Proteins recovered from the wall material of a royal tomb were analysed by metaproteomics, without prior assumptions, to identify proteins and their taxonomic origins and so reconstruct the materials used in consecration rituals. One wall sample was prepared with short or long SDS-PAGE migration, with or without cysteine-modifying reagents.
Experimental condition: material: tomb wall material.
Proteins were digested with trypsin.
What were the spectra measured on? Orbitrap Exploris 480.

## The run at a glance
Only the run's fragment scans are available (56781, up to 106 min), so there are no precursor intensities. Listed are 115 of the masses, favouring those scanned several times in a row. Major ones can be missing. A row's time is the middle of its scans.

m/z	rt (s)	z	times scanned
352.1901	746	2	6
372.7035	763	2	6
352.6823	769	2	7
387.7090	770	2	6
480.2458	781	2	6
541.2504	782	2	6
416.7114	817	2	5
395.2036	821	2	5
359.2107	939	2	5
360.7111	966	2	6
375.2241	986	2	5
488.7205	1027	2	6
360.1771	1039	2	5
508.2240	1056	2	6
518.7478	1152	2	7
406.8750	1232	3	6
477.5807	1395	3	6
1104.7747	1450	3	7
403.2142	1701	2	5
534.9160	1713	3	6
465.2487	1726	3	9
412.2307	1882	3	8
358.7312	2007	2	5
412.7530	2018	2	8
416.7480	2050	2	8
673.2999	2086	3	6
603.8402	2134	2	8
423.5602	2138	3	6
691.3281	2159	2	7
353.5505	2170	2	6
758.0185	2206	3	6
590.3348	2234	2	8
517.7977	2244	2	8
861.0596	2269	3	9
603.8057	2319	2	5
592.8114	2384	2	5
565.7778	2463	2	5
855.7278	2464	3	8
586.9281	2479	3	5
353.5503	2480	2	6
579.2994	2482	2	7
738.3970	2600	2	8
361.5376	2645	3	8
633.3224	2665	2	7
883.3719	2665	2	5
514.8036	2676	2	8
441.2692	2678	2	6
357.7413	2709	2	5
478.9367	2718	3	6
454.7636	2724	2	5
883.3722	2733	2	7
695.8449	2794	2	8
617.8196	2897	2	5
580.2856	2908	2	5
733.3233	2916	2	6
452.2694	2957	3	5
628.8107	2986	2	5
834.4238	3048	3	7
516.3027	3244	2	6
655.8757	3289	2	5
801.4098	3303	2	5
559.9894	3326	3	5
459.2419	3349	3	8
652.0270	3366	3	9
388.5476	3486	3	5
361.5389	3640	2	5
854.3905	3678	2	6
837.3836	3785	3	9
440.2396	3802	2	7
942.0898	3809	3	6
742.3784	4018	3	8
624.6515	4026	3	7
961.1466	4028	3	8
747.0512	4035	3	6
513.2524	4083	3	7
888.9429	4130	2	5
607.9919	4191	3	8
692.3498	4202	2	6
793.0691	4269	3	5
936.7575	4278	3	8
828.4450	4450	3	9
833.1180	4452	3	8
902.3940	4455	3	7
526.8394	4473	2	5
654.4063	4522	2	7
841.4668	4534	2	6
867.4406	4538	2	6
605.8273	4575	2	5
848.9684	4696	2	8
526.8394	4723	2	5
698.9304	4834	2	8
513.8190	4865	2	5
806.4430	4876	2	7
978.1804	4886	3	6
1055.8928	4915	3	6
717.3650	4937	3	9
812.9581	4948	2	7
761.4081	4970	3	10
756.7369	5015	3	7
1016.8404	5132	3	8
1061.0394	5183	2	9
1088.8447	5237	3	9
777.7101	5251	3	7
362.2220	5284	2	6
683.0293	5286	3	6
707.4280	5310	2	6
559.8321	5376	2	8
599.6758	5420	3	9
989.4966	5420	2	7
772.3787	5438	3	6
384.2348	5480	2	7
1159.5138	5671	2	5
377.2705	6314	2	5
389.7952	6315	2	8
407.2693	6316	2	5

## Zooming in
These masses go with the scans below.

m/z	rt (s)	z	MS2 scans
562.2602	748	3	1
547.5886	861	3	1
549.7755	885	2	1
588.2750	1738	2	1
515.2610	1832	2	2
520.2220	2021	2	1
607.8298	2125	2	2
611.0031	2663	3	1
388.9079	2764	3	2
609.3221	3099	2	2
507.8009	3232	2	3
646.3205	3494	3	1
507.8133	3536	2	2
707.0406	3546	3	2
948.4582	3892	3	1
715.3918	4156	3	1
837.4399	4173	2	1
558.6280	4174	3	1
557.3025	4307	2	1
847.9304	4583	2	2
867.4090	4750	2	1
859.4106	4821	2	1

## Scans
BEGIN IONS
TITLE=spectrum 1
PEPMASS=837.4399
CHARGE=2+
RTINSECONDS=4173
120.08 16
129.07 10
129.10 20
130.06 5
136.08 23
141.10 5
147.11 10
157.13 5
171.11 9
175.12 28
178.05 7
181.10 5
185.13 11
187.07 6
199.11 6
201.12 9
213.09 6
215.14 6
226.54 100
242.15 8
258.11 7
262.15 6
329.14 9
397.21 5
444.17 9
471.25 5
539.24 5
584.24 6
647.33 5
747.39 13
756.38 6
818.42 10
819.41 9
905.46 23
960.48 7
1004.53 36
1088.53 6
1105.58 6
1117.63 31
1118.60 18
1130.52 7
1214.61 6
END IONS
Best hit: AGEADIIVSAGVETVSR (99%)
Fragment matches:
- y1, 175.12
- y2, 262.15
- y7, 747.39
- y8, 818.42
- y9, 905.46
- y10, 1004.53
- y11, 1117.63
- b2, 129.07
- b3, 258.11
- b4, 329.14
- b5, 444.17
- b6-H2O, 539.24

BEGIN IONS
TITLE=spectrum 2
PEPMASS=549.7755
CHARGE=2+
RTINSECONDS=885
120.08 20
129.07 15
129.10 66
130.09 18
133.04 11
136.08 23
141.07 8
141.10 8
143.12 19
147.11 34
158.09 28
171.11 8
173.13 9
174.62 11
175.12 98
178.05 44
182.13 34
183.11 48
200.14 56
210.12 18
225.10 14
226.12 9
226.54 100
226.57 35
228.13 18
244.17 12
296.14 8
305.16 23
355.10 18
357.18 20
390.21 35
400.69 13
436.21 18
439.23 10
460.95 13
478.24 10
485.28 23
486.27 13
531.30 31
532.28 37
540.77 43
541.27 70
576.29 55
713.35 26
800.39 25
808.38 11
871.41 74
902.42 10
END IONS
Best hit: QVASHWGGTR (99%)
Fragment matches:
- y1, 175.12
- y4, 390.21
- y5, 576.29
- y6, 713.35
- y6++, 357.18
- y7, 800.39
- y7++, 400.69
- y8, 871.41
- y8++, 436.21
- b2, 228.13
- y1-NH3, 158.09
- b2-H2O, 210.12
- a2, 200.14
- precursor-H2O++, 540.77
- precursor-NH3++, 541.27
- int. VA-CO, 143.12
- int. VA, 171.11
- int. SH, 225.10

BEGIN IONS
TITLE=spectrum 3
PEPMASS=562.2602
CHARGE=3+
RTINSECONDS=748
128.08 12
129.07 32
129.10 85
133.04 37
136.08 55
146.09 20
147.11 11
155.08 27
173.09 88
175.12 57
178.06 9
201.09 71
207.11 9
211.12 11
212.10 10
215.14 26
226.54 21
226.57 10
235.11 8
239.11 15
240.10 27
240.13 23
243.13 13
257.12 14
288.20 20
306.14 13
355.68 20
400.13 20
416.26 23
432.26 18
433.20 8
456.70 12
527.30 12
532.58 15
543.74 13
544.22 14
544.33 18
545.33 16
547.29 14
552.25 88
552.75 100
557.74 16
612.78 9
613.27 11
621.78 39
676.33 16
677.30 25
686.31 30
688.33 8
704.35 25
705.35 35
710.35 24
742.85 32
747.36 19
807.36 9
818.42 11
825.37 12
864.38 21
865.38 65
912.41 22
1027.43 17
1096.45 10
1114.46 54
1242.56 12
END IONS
Best hit: AEIEKSDSDYDREK (99%)
Fragment matches:
- y1, 147.11
- y3, 432.26
- y4, 547.29
- y5, 710.35
- y5++, 355.68
- y6, 825.37
- y7, 912.41
- y7++, 456.70
- y8, 1027.43
- y9, 1114.46
- y9++, 557.74
- y10, 1242.56
- y10++, 621.78
- y11++, 686.31
- y12++, 742.85
- y13++, 807.36
- b2, 201.09
- y1-H2O, 129.10
- y9-H2O, 1096.45
- y10-H2O++, 612.78
- y10-NH3++, 613.27
- y11-H2O++, 677.30
- a2, 173.09
- immonium Y, 136.08

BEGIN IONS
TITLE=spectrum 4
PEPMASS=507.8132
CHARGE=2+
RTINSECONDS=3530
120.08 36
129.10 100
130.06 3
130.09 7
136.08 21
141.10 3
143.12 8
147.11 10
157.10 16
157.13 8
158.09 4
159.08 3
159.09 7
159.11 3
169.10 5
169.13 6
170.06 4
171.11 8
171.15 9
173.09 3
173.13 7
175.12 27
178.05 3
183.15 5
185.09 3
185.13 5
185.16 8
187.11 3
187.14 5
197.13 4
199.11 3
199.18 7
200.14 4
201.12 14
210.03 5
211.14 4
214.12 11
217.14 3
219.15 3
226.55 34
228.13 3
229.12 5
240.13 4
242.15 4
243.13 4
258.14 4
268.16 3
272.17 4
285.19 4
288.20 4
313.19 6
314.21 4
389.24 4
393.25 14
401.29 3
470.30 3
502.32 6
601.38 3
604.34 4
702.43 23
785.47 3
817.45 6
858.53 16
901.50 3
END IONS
Best hit: GVGVTVLLEK (99%)
Fragment matches:
- y1, 147.11
- y3, 389.24
- y4, 502.32
- y5, 601.38
- y6, 702.43
- y8, 858.53
- b2, 157.10
- b3, 214.12
- b4, 313.19
- y1-NH3, 130.09
- y2-H2O, 258.14
- y9-H2O++, 470.30
- a2, 129.10
- a4, 285.19
- int. TVL, 314.21

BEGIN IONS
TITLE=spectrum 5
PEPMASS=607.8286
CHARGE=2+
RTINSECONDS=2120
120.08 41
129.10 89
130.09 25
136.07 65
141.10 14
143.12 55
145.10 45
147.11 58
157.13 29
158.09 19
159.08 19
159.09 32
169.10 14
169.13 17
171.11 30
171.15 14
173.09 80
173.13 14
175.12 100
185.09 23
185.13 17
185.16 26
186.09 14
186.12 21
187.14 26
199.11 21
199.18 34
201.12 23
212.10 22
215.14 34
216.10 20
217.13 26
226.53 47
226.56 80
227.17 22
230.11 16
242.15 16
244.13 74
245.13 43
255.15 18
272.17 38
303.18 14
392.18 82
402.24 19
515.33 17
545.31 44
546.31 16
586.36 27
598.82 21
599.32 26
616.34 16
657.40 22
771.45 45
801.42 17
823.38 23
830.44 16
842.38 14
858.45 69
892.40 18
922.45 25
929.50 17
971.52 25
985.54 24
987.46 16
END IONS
Best hit: QTDVNAALVAGR (99%)
Fragment matches:
- y1, 175.12
- y3, 303.18
- y4, 402.24
- y5, 515.33
- y6, 586.36
- y7, 657.40
- y8, 771.45
- y10, 985.54
- b2, 230.11
- y1-NH3, 158.09
- b2-H2O, 212.10
- precursor-H2O++, 598.82
- precursor-NH3++, 599.32

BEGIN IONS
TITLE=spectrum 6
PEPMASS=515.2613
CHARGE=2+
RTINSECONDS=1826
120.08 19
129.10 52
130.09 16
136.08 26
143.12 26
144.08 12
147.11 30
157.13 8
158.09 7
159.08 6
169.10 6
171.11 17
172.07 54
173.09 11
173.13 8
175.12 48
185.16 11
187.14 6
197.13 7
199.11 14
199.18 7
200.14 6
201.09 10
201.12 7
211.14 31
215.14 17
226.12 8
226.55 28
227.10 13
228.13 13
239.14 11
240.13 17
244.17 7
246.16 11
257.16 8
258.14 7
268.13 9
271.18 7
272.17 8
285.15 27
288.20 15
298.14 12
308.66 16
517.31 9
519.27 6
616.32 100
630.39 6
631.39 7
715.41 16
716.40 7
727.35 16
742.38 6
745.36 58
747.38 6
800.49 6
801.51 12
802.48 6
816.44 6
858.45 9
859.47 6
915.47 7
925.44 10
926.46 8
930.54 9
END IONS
Best hit: NGIEPC[+57.0215]IAR (75%); else NGLEPC[+57.0215]IAR (25%)
Fragment matches (best match):
- y1, 175.12
- y2, 246.16
- y4, 519.27
- y5, 616.32
- y5++, 308.66
- y6, 745.36
- y7, 858.45
- y8, 915.47
- b2, 172.07
- b3, 285.15
- y1-NH3, 158.09
- y6-H2O, 727.35
- b3-NH3, 268.13
- a2, 144.08
- a3, 257.16

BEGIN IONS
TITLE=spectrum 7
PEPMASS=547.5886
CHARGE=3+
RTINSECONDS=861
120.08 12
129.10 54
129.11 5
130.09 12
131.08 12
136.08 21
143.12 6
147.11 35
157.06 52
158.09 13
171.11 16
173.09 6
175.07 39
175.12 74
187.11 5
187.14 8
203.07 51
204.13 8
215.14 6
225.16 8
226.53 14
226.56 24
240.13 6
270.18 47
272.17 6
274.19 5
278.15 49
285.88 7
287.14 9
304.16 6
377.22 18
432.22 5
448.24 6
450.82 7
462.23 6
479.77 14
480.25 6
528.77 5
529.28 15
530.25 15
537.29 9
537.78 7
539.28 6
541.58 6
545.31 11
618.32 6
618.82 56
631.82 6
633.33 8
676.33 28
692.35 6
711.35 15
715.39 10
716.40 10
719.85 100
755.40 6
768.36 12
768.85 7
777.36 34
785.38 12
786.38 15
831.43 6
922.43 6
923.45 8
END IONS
Best hit: SDSDYDREKLQER (99%)
Fragment matches:
- y1, 175.12
- y2, 304.16
- y3, 432.22
- y4, 545.31
- y7++, 479.77
- y8++, 537.29
- y9++, 618.82
- y10++, 676.33
- y11++, 719.85
- y12++, 777.36
- b2, 203.07
- y1-NH3, 158.09
- y2-NH3, 287.14
- y8-NH3++, 528.77
- y12-H2O++, 768.36
- y12-NH3++, 768.85
- a2, 175.07
- precursor-H2O+++, 541.58
- immonium R, 129.11
- immonium Y, 136.08

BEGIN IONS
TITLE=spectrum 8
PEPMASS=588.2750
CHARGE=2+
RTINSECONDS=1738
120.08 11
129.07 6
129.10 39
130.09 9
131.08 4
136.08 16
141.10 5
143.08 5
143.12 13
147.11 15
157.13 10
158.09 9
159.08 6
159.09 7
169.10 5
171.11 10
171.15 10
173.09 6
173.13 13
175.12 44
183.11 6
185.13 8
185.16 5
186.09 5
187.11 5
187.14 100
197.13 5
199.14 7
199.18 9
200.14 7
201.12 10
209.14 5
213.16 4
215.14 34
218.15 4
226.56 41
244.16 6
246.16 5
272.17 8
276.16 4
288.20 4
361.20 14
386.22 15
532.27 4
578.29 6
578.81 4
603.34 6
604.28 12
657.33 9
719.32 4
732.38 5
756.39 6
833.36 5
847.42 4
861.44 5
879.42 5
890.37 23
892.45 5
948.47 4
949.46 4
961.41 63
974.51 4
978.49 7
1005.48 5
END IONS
Best hit: TLAGNDNEWR (99%)
Fragment matches:
- y1, 175.12
- y2, 361.20
- y4, 604.28
- y5, 719.32
- y6, 833.36
- y7, 890.37
- y8, 961.41
- b2, 215.14
- y1-NH3, 158.09
- b2-H2O, 197.13
- a2, 187.14
- int. AG, 129.07
- int. LA-CO, 157.13
- int. LA, 185.13
- immonium W, 159.09

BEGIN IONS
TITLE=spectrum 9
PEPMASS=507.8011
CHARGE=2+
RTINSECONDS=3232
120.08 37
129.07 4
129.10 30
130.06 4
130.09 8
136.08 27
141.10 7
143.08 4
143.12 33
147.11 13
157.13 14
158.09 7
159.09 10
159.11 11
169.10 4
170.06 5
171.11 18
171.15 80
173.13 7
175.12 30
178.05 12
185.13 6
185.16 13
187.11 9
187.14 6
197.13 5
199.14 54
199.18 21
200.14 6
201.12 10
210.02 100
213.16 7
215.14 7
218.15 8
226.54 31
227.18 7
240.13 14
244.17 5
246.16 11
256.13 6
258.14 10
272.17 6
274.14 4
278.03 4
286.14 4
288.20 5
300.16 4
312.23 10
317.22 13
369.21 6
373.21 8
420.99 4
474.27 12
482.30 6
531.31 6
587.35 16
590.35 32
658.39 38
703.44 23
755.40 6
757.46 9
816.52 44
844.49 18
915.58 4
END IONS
Best hit: GLSVALVEAR (98%)
Fragment matches:
- y1, 175.12
- y2, 246.16
- y4, 474.27
- y5, 587.35
- y6, 658.39
- y7, 757.46
- y8, 844.49
- b2, 171.11
- b3, 258.14
- y1-NH3, 158.09
- b3-H2O, 240.13
- a2, 143.12
- int. VEA, 300.16
Likely also present: VVLISSVVAK, 2+, precursor 507.83. Ions: y1 147.11, b2 199.14, y2 218.15, b3 312.23, y3 317.22, y6 590.35, y7 703.44, y8 816.52, y9 915.58

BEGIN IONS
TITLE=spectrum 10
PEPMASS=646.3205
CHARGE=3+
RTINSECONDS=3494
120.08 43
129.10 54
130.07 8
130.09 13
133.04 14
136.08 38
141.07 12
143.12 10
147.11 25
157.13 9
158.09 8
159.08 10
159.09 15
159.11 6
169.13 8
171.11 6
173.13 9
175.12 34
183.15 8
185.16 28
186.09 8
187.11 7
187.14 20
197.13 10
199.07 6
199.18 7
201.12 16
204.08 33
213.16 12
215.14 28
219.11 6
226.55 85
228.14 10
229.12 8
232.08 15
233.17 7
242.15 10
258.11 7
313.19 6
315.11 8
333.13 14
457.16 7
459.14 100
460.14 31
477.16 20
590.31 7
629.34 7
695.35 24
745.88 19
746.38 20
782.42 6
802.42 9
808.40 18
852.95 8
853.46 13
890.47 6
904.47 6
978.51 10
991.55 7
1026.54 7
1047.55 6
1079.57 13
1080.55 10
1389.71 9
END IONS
Best hit: C[+57.0215]ATITPDEARVEEFGLK with an M+1 precursor (90%)
Fragment matches:
- y1, 147.11
- y3++, 159.11
- y12, 1389.71
- y12++, 695.35
- y13++, 745.88
- y14++, 802.42
- y15++, 852.95
- b2, 232.08
- b3, 333.13
- y1-H2O, 129.10
- y1-NH3, 130.09
- b3-H2O, 315.11
- a1, 133.04
- a2, 204.08
- immonium F, 120.08
- y13++ isotope, 746.38
- y15++ isotope, 853.46

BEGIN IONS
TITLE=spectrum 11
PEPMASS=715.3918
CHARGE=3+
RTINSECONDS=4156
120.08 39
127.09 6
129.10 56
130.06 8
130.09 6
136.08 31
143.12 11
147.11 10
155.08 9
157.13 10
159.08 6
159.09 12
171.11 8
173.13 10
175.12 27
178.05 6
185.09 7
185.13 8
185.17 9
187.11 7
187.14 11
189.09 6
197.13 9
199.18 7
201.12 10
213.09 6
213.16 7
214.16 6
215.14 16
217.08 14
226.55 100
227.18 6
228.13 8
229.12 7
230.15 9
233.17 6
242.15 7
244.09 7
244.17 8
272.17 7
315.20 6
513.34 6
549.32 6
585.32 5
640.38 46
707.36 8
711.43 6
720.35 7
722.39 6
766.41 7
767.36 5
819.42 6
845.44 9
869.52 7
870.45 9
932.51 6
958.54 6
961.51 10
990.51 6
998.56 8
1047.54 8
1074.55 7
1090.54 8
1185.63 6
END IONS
Best hit: TDFDKLVIDVETKPSIAPR (99%)
Fragment matches:
- y1, 175.12
- y2, 272.17
- y6, 640.38
- y8, 869.52
- y9, 998.56
- y10++, 549.32
- b2, 217.08
- b6, 720.35
- b7, 819.42
- b8, 932.51
- b9, 1047.54
- a2, 189.09
- immonium F, 120.08

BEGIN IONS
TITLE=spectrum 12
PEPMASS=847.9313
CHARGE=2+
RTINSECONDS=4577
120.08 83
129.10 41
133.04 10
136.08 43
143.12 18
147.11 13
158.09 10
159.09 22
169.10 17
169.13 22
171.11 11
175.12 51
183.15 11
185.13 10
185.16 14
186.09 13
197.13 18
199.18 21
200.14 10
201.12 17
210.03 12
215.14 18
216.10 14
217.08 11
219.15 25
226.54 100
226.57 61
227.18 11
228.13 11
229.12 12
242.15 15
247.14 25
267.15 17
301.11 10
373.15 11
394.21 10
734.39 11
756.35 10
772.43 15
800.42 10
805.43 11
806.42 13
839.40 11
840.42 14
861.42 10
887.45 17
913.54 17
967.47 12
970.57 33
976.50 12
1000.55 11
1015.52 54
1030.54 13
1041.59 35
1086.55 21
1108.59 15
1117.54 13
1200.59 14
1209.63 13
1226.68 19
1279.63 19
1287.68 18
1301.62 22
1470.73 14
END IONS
Best hit: VFFTNAGADAVENAIR (99%)
Fragment matches:
- y1, 175.12
- y7, 772.43
- y8, 887.45
- y10, 1015.52
- y11, 1086.55
- y12, 1200.59
- y13, 1301.62
- b2, 247.14
- b3, 394.21
- y1-NH3, 158.09
- a2, 219.15
- precursor-NH3++, 839.40
- immonium F, 120.08

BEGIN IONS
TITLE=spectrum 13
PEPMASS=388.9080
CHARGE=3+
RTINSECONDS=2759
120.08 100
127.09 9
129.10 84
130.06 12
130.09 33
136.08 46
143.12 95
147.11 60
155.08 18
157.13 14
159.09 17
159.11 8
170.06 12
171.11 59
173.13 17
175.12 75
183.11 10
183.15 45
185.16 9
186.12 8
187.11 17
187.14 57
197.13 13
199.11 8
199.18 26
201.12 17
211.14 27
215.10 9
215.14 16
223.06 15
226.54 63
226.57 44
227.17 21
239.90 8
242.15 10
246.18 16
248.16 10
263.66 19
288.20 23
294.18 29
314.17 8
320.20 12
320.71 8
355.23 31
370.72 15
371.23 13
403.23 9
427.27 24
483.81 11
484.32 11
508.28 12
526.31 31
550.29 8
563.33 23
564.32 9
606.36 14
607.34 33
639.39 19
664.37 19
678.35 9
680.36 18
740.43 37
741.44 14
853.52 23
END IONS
Best hit: TPLLTIHTIR (99%)
Fragment matches:
- y1, 175.12
- y2, 288.20
- y4, 526.31
- y4++, 263.66
- y5, 639.39
- y5++, 320.20
- y6++, 370.72
- y7, 853.52
- y7++, 427.27
- y8++, 483.81
- b2, 199.11
- y3-H2O++, 186.12
- b3-H2O, 294.18
- a2, 171.11

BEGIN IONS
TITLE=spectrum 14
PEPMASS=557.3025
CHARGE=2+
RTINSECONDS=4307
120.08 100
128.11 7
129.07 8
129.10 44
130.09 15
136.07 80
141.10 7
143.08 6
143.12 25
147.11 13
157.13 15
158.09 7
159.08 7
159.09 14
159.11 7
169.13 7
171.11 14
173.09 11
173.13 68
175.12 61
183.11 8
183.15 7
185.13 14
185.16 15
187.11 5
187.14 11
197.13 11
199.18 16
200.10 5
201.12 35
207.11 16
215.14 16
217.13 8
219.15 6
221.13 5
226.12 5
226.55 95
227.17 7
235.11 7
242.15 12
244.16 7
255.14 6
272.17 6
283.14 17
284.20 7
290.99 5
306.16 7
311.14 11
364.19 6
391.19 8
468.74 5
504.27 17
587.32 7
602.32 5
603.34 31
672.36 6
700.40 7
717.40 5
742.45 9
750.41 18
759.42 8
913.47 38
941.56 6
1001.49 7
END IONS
Best hit: SIYFVLTDR (99%)
Fragment matches:
- y1, 175.12
- y3, 391.19
- y4, 504.27
- y5, 603.34
- y6, 750.41
- y7, 913.47
- b2, 201.12
- b3, 364.19
- y1-NH3, 158.09
- b2-H2O, 183.11
- a2, 173.13
- int. LT-CO, 187.14
- int. LT-H2O, 197.13
- int. LT, 215.14
- int. YF-CO, 283.14
- int. YF, 311.14
- immonium F, 120.08
- immonium Y, 136.07

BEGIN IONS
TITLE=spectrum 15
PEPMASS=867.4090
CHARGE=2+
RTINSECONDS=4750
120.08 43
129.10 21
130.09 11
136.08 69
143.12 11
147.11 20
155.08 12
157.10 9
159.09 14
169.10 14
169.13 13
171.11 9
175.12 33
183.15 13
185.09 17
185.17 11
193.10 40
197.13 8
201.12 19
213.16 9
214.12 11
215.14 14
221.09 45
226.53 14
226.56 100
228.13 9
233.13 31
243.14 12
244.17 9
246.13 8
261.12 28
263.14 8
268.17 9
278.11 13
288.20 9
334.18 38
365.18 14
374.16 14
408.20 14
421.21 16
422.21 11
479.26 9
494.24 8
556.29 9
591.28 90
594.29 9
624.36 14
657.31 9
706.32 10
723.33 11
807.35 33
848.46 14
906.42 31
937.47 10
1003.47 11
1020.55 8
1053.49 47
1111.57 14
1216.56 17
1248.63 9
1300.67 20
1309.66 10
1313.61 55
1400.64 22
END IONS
Best hit: GYLSPYFVTDPEAM[+15.9949]K (99%)
Fragment matches:
- y1, 147.11
- y3, 365.18
- y5, 591.28
- y6, 706.32
- y7, 807.35
- y8, 906.42
- y9, 1053.49
- y10, 1216.56
- y11, 1313.61
- y11++, 657.31
- y12, 1400.64
- b2, 221.09
- b3, 334.18
- b4, 421.21
- y1-H2O, 129.10
- y1-NH3, 130.09
- a2, 193.10
- int. SP-CO, 157.10
- int. SP, 185.09
- int. LS, 201.12
- int. PY-CO, 233.13
- int. PY, 261.12
- int. PYFVTD, 723.33
- immonium F, 120.08
- immonium Y, 136.08

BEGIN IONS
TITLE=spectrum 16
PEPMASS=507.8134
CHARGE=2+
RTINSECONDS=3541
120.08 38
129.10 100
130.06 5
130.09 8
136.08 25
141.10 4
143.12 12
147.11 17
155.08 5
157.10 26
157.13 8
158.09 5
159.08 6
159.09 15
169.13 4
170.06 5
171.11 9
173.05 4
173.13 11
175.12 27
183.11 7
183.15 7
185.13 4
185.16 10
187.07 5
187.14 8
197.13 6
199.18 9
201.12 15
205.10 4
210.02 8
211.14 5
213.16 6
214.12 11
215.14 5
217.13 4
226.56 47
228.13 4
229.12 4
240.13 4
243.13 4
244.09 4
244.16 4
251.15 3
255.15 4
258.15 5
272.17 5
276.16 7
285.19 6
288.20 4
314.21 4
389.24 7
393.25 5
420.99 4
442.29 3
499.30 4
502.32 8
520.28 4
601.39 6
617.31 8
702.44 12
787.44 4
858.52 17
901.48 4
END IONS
The same precursor as scan 4 and at about the same time. Shared peaks include that scan's b2, b3, y1, y3, y4, y5, y6 and y8.
Best hit: GVGVTVLLEK (99%)
Fragment matches:
- y1, 147.11
- y2, 276.16
- y3, 389.24
- y4, 502.32
- y5, 601.39
- y6, 702.44
- y8, 858.52
- b2, 157.10
- b3, 214.12
- y1-NH3, 130.09
- y2-H2O, 258.15
- a2, 129.10
- precursor-NH3++, 499.30
- int. TVL, 314.21

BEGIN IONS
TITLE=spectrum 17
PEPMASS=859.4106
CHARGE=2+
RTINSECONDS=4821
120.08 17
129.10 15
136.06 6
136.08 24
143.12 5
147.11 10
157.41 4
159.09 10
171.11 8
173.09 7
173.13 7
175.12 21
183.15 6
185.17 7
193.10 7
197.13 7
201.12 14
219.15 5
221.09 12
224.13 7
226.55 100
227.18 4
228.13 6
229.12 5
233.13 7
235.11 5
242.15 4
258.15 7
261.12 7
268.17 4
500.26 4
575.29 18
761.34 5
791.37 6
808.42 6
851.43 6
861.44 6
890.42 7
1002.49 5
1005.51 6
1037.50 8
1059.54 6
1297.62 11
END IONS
Relative to scan 15, this peptide measures about 16.00 Da lighter. Shared peaks include scan 15's b2 and y1. Shifted by that mass: that scan's y5 to 575.29, y7 to 791.37, y8 to 890.42, y9 to 1037.50, y11 to 1297.62.
Best hit: GYLSPYFVTDPEAMK (99%)
Fragment matches:
- y1, 147.11
- y5, 575.29
- y7, 791.37
- y8, 890.42
- y9, 1037.50
- y11, 1297.62
- b2, 221.09
- y1-H2O, 129.10
- y2-NH3, 261.12
- b5-H2O, 500.26
- a2, 193.10
- immonium F, 120.08
- immonium Y, 136.08

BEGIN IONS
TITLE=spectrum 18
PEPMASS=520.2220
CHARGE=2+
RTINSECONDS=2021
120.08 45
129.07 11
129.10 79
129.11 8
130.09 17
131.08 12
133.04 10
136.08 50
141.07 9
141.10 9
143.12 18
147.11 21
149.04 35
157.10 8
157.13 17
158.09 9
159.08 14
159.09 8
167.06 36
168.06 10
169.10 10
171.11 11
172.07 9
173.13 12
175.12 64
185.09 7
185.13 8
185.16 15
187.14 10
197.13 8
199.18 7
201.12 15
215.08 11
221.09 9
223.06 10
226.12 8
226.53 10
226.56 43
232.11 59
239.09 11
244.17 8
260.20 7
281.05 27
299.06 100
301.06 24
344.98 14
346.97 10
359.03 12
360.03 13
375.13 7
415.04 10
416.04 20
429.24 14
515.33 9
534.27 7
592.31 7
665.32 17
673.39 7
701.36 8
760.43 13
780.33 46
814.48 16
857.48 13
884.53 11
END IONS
Best hit: C[+57.0215]VDMMVER (95%)
Fragment matches:
- y1, 175.12
- y4, 534.27
- y5, 665.32
- y6, 780.33
- b3, 375.13
- y1-NH3, 158.09
- a1, 133.04
- a2, 232.11
- immonium R, 129.11

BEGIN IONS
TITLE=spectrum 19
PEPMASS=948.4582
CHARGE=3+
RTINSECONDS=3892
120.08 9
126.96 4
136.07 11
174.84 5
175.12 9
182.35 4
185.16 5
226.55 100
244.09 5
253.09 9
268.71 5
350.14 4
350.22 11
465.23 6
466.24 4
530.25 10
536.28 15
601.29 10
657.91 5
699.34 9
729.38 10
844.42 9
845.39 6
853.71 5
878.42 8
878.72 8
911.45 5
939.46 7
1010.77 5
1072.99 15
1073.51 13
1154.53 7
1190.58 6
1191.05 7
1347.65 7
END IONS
Best hit: VLHDAYPDINEASAFDQIDKAPEER (90%)
Fragment matches:
- y1, 175.12
- y4, 530.25
- y5, 601.29
- y6, 729.38
- y7, 844.42
- y11, 1347.65
- y19++, 1072.99
- y20++, 1154.53
- b3, 350.22
- b5, 536.28
- b6, 699.34
- a2, 185.16
- immonium F, 120.08
- immonium Y, 136.07

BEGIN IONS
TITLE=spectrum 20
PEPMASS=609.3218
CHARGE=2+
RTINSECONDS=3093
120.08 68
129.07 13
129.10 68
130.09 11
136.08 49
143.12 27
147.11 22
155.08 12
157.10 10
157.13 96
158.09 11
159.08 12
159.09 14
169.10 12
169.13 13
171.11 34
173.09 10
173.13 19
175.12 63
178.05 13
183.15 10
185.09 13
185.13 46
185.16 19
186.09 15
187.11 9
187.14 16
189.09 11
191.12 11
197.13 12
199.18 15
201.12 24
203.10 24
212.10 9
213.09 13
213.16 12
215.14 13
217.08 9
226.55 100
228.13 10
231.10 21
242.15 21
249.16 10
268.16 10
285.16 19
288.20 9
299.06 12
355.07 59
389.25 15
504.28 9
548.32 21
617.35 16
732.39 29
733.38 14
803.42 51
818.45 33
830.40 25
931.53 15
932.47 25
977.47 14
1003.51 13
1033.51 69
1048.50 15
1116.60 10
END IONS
Best hit: AITEADLDTIR (99%)
Fragment matches:
- y1, 175.12
- y2, 288.20
- y3, 389.25
- y4, 504.28
- y5, 617.35
- y6, 732.39
- y7, 803.42
- y8, 932.47
- y9, 1033.51
- b2, 185.13
- y1-NH3, 158.09
- b3-H2O, 268.16
- a2, 157.13

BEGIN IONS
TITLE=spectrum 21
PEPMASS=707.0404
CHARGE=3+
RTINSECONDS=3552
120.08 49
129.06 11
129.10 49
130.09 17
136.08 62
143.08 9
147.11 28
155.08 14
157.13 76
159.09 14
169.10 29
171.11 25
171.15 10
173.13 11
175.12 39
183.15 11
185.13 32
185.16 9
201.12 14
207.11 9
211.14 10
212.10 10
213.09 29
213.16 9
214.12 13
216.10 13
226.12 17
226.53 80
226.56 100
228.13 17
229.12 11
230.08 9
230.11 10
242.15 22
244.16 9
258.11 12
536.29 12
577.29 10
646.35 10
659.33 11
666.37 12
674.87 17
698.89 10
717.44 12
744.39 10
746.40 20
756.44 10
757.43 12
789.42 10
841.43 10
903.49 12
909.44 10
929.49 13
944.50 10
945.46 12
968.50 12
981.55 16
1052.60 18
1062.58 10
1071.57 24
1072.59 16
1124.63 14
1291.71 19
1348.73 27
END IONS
Best hit: unassigned

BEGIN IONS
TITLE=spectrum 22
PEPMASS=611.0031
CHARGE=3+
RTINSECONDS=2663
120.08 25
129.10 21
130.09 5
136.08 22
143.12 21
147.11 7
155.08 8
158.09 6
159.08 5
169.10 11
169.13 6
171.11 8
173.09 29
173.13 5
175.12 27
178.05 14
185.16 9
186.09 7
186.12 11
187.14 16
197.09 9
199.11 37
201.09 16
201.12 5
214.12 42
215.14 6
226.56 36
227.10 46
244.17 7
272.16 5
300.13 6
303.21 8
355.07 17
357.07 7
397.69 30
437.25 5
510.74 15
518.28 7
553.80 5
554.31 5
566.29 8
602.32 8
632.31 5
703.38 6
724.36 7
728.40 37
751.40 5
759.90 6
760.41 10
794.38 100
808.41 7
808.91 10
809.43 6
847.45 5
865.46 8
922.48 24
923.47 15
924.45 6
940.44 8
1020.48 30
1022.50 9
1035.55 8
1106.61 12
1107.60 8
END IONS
Best hit: VNVNGGAIAIGHPIGASGAR (85%); else something else (15%)
Fragment matches:
- y1, 175.12
- y6, 518.28
- y8, 728.40
- y9, 865.46
- y10, 922.48
- y11, 1035.55
- y12, 1106.61
- y12++, 553.80
- y17++, 759.90
- b2, 214.12
- y1-NH3, 158.09
- y9-H2O, 847.45
- y17-NH3++, 751.40
- b2-NH3, 197.09
- a2, 186.12
- int. GGA, 186.09
- int. NGGA, 300.13
- y17++ isotope, 760.41

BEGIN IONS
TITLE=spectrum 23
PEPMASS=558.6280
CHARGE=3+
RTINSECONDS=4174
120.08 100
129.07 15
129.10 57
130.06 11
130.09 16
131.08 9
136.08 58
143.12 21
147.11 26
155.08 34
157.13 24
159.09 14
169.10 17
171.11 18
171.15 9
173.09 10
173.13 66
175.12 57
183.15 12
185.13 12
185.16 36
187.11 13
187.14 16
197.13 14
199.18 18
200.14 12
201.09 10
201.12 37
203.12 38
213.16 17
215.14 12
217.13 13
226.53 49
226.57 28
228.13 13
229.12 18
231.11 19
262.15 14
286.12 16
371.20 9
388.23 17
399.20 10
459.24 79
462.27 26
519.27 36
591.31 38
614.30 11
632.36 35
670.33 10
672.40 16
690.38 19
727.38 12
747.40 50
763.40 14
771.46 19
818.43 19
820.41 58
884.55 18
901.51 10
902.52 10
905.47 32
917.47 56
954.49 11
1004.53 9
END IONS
Same neutral mass as scan 1, in a different charge state and at about the same time. Shared peaks include that scan's b2, y1, y2, y7, y8, y9 and y10.
Best hit: AGEADIIVSAGVETVSR (99%)
Fragment matches:
- y1, 175.12
- y2, 262.15
- y4, 462.27
- y5, 591.31
- y6, 690.38
- y7, 747.40
- y8, 818.43
- y9, 905.47
- y10, 1004.53
- b2, 129.07
- b7, 670.33

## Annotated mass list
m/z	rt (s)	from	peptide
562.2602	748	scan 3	AEIEKSDSDYDREK
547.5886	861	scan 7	SDSDYDREKLQER
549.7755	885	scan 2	QVASHWGGTR
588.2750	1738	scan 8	TLAGNDNEWR
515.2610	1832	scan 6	NGIEPC[+57.0215]IAR (I or L uncertain)
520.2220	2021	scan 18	C[+57.0215]VDMMVER
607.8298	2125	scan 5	QTDVNAALVAGR
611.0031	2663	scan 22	VNVNGGAIAIGHPIGASGAR
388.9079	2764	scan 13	TPLLTIHTIR
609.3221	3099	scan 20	AITEADLDTIR
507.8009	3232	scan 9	GLSVALVEAR
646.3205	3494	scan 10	C[+57.0215]ATITPDEARVEEFGLK with an M+1 precursor
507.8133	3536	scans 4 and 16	GVGVTVLLEK
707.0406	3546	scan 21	unknown
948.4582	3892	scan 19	VLHDAYPDINEASAFDQIDKAPEER
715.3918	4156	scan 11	TDFDKLVIDVETKPSIAPR
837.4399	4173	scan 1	AGEADIIVSAGVETVSR
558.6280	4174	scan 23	AGEADIIVSAGVETVSR
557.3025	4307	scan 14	SIYFVLTDR
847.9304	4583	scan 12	VFFTNAGADAVENAIR
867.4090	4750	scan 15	GYLSPYFVTDPEAM[+15.9949]K
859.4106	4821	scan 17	GYLSPYFVTDPEAMK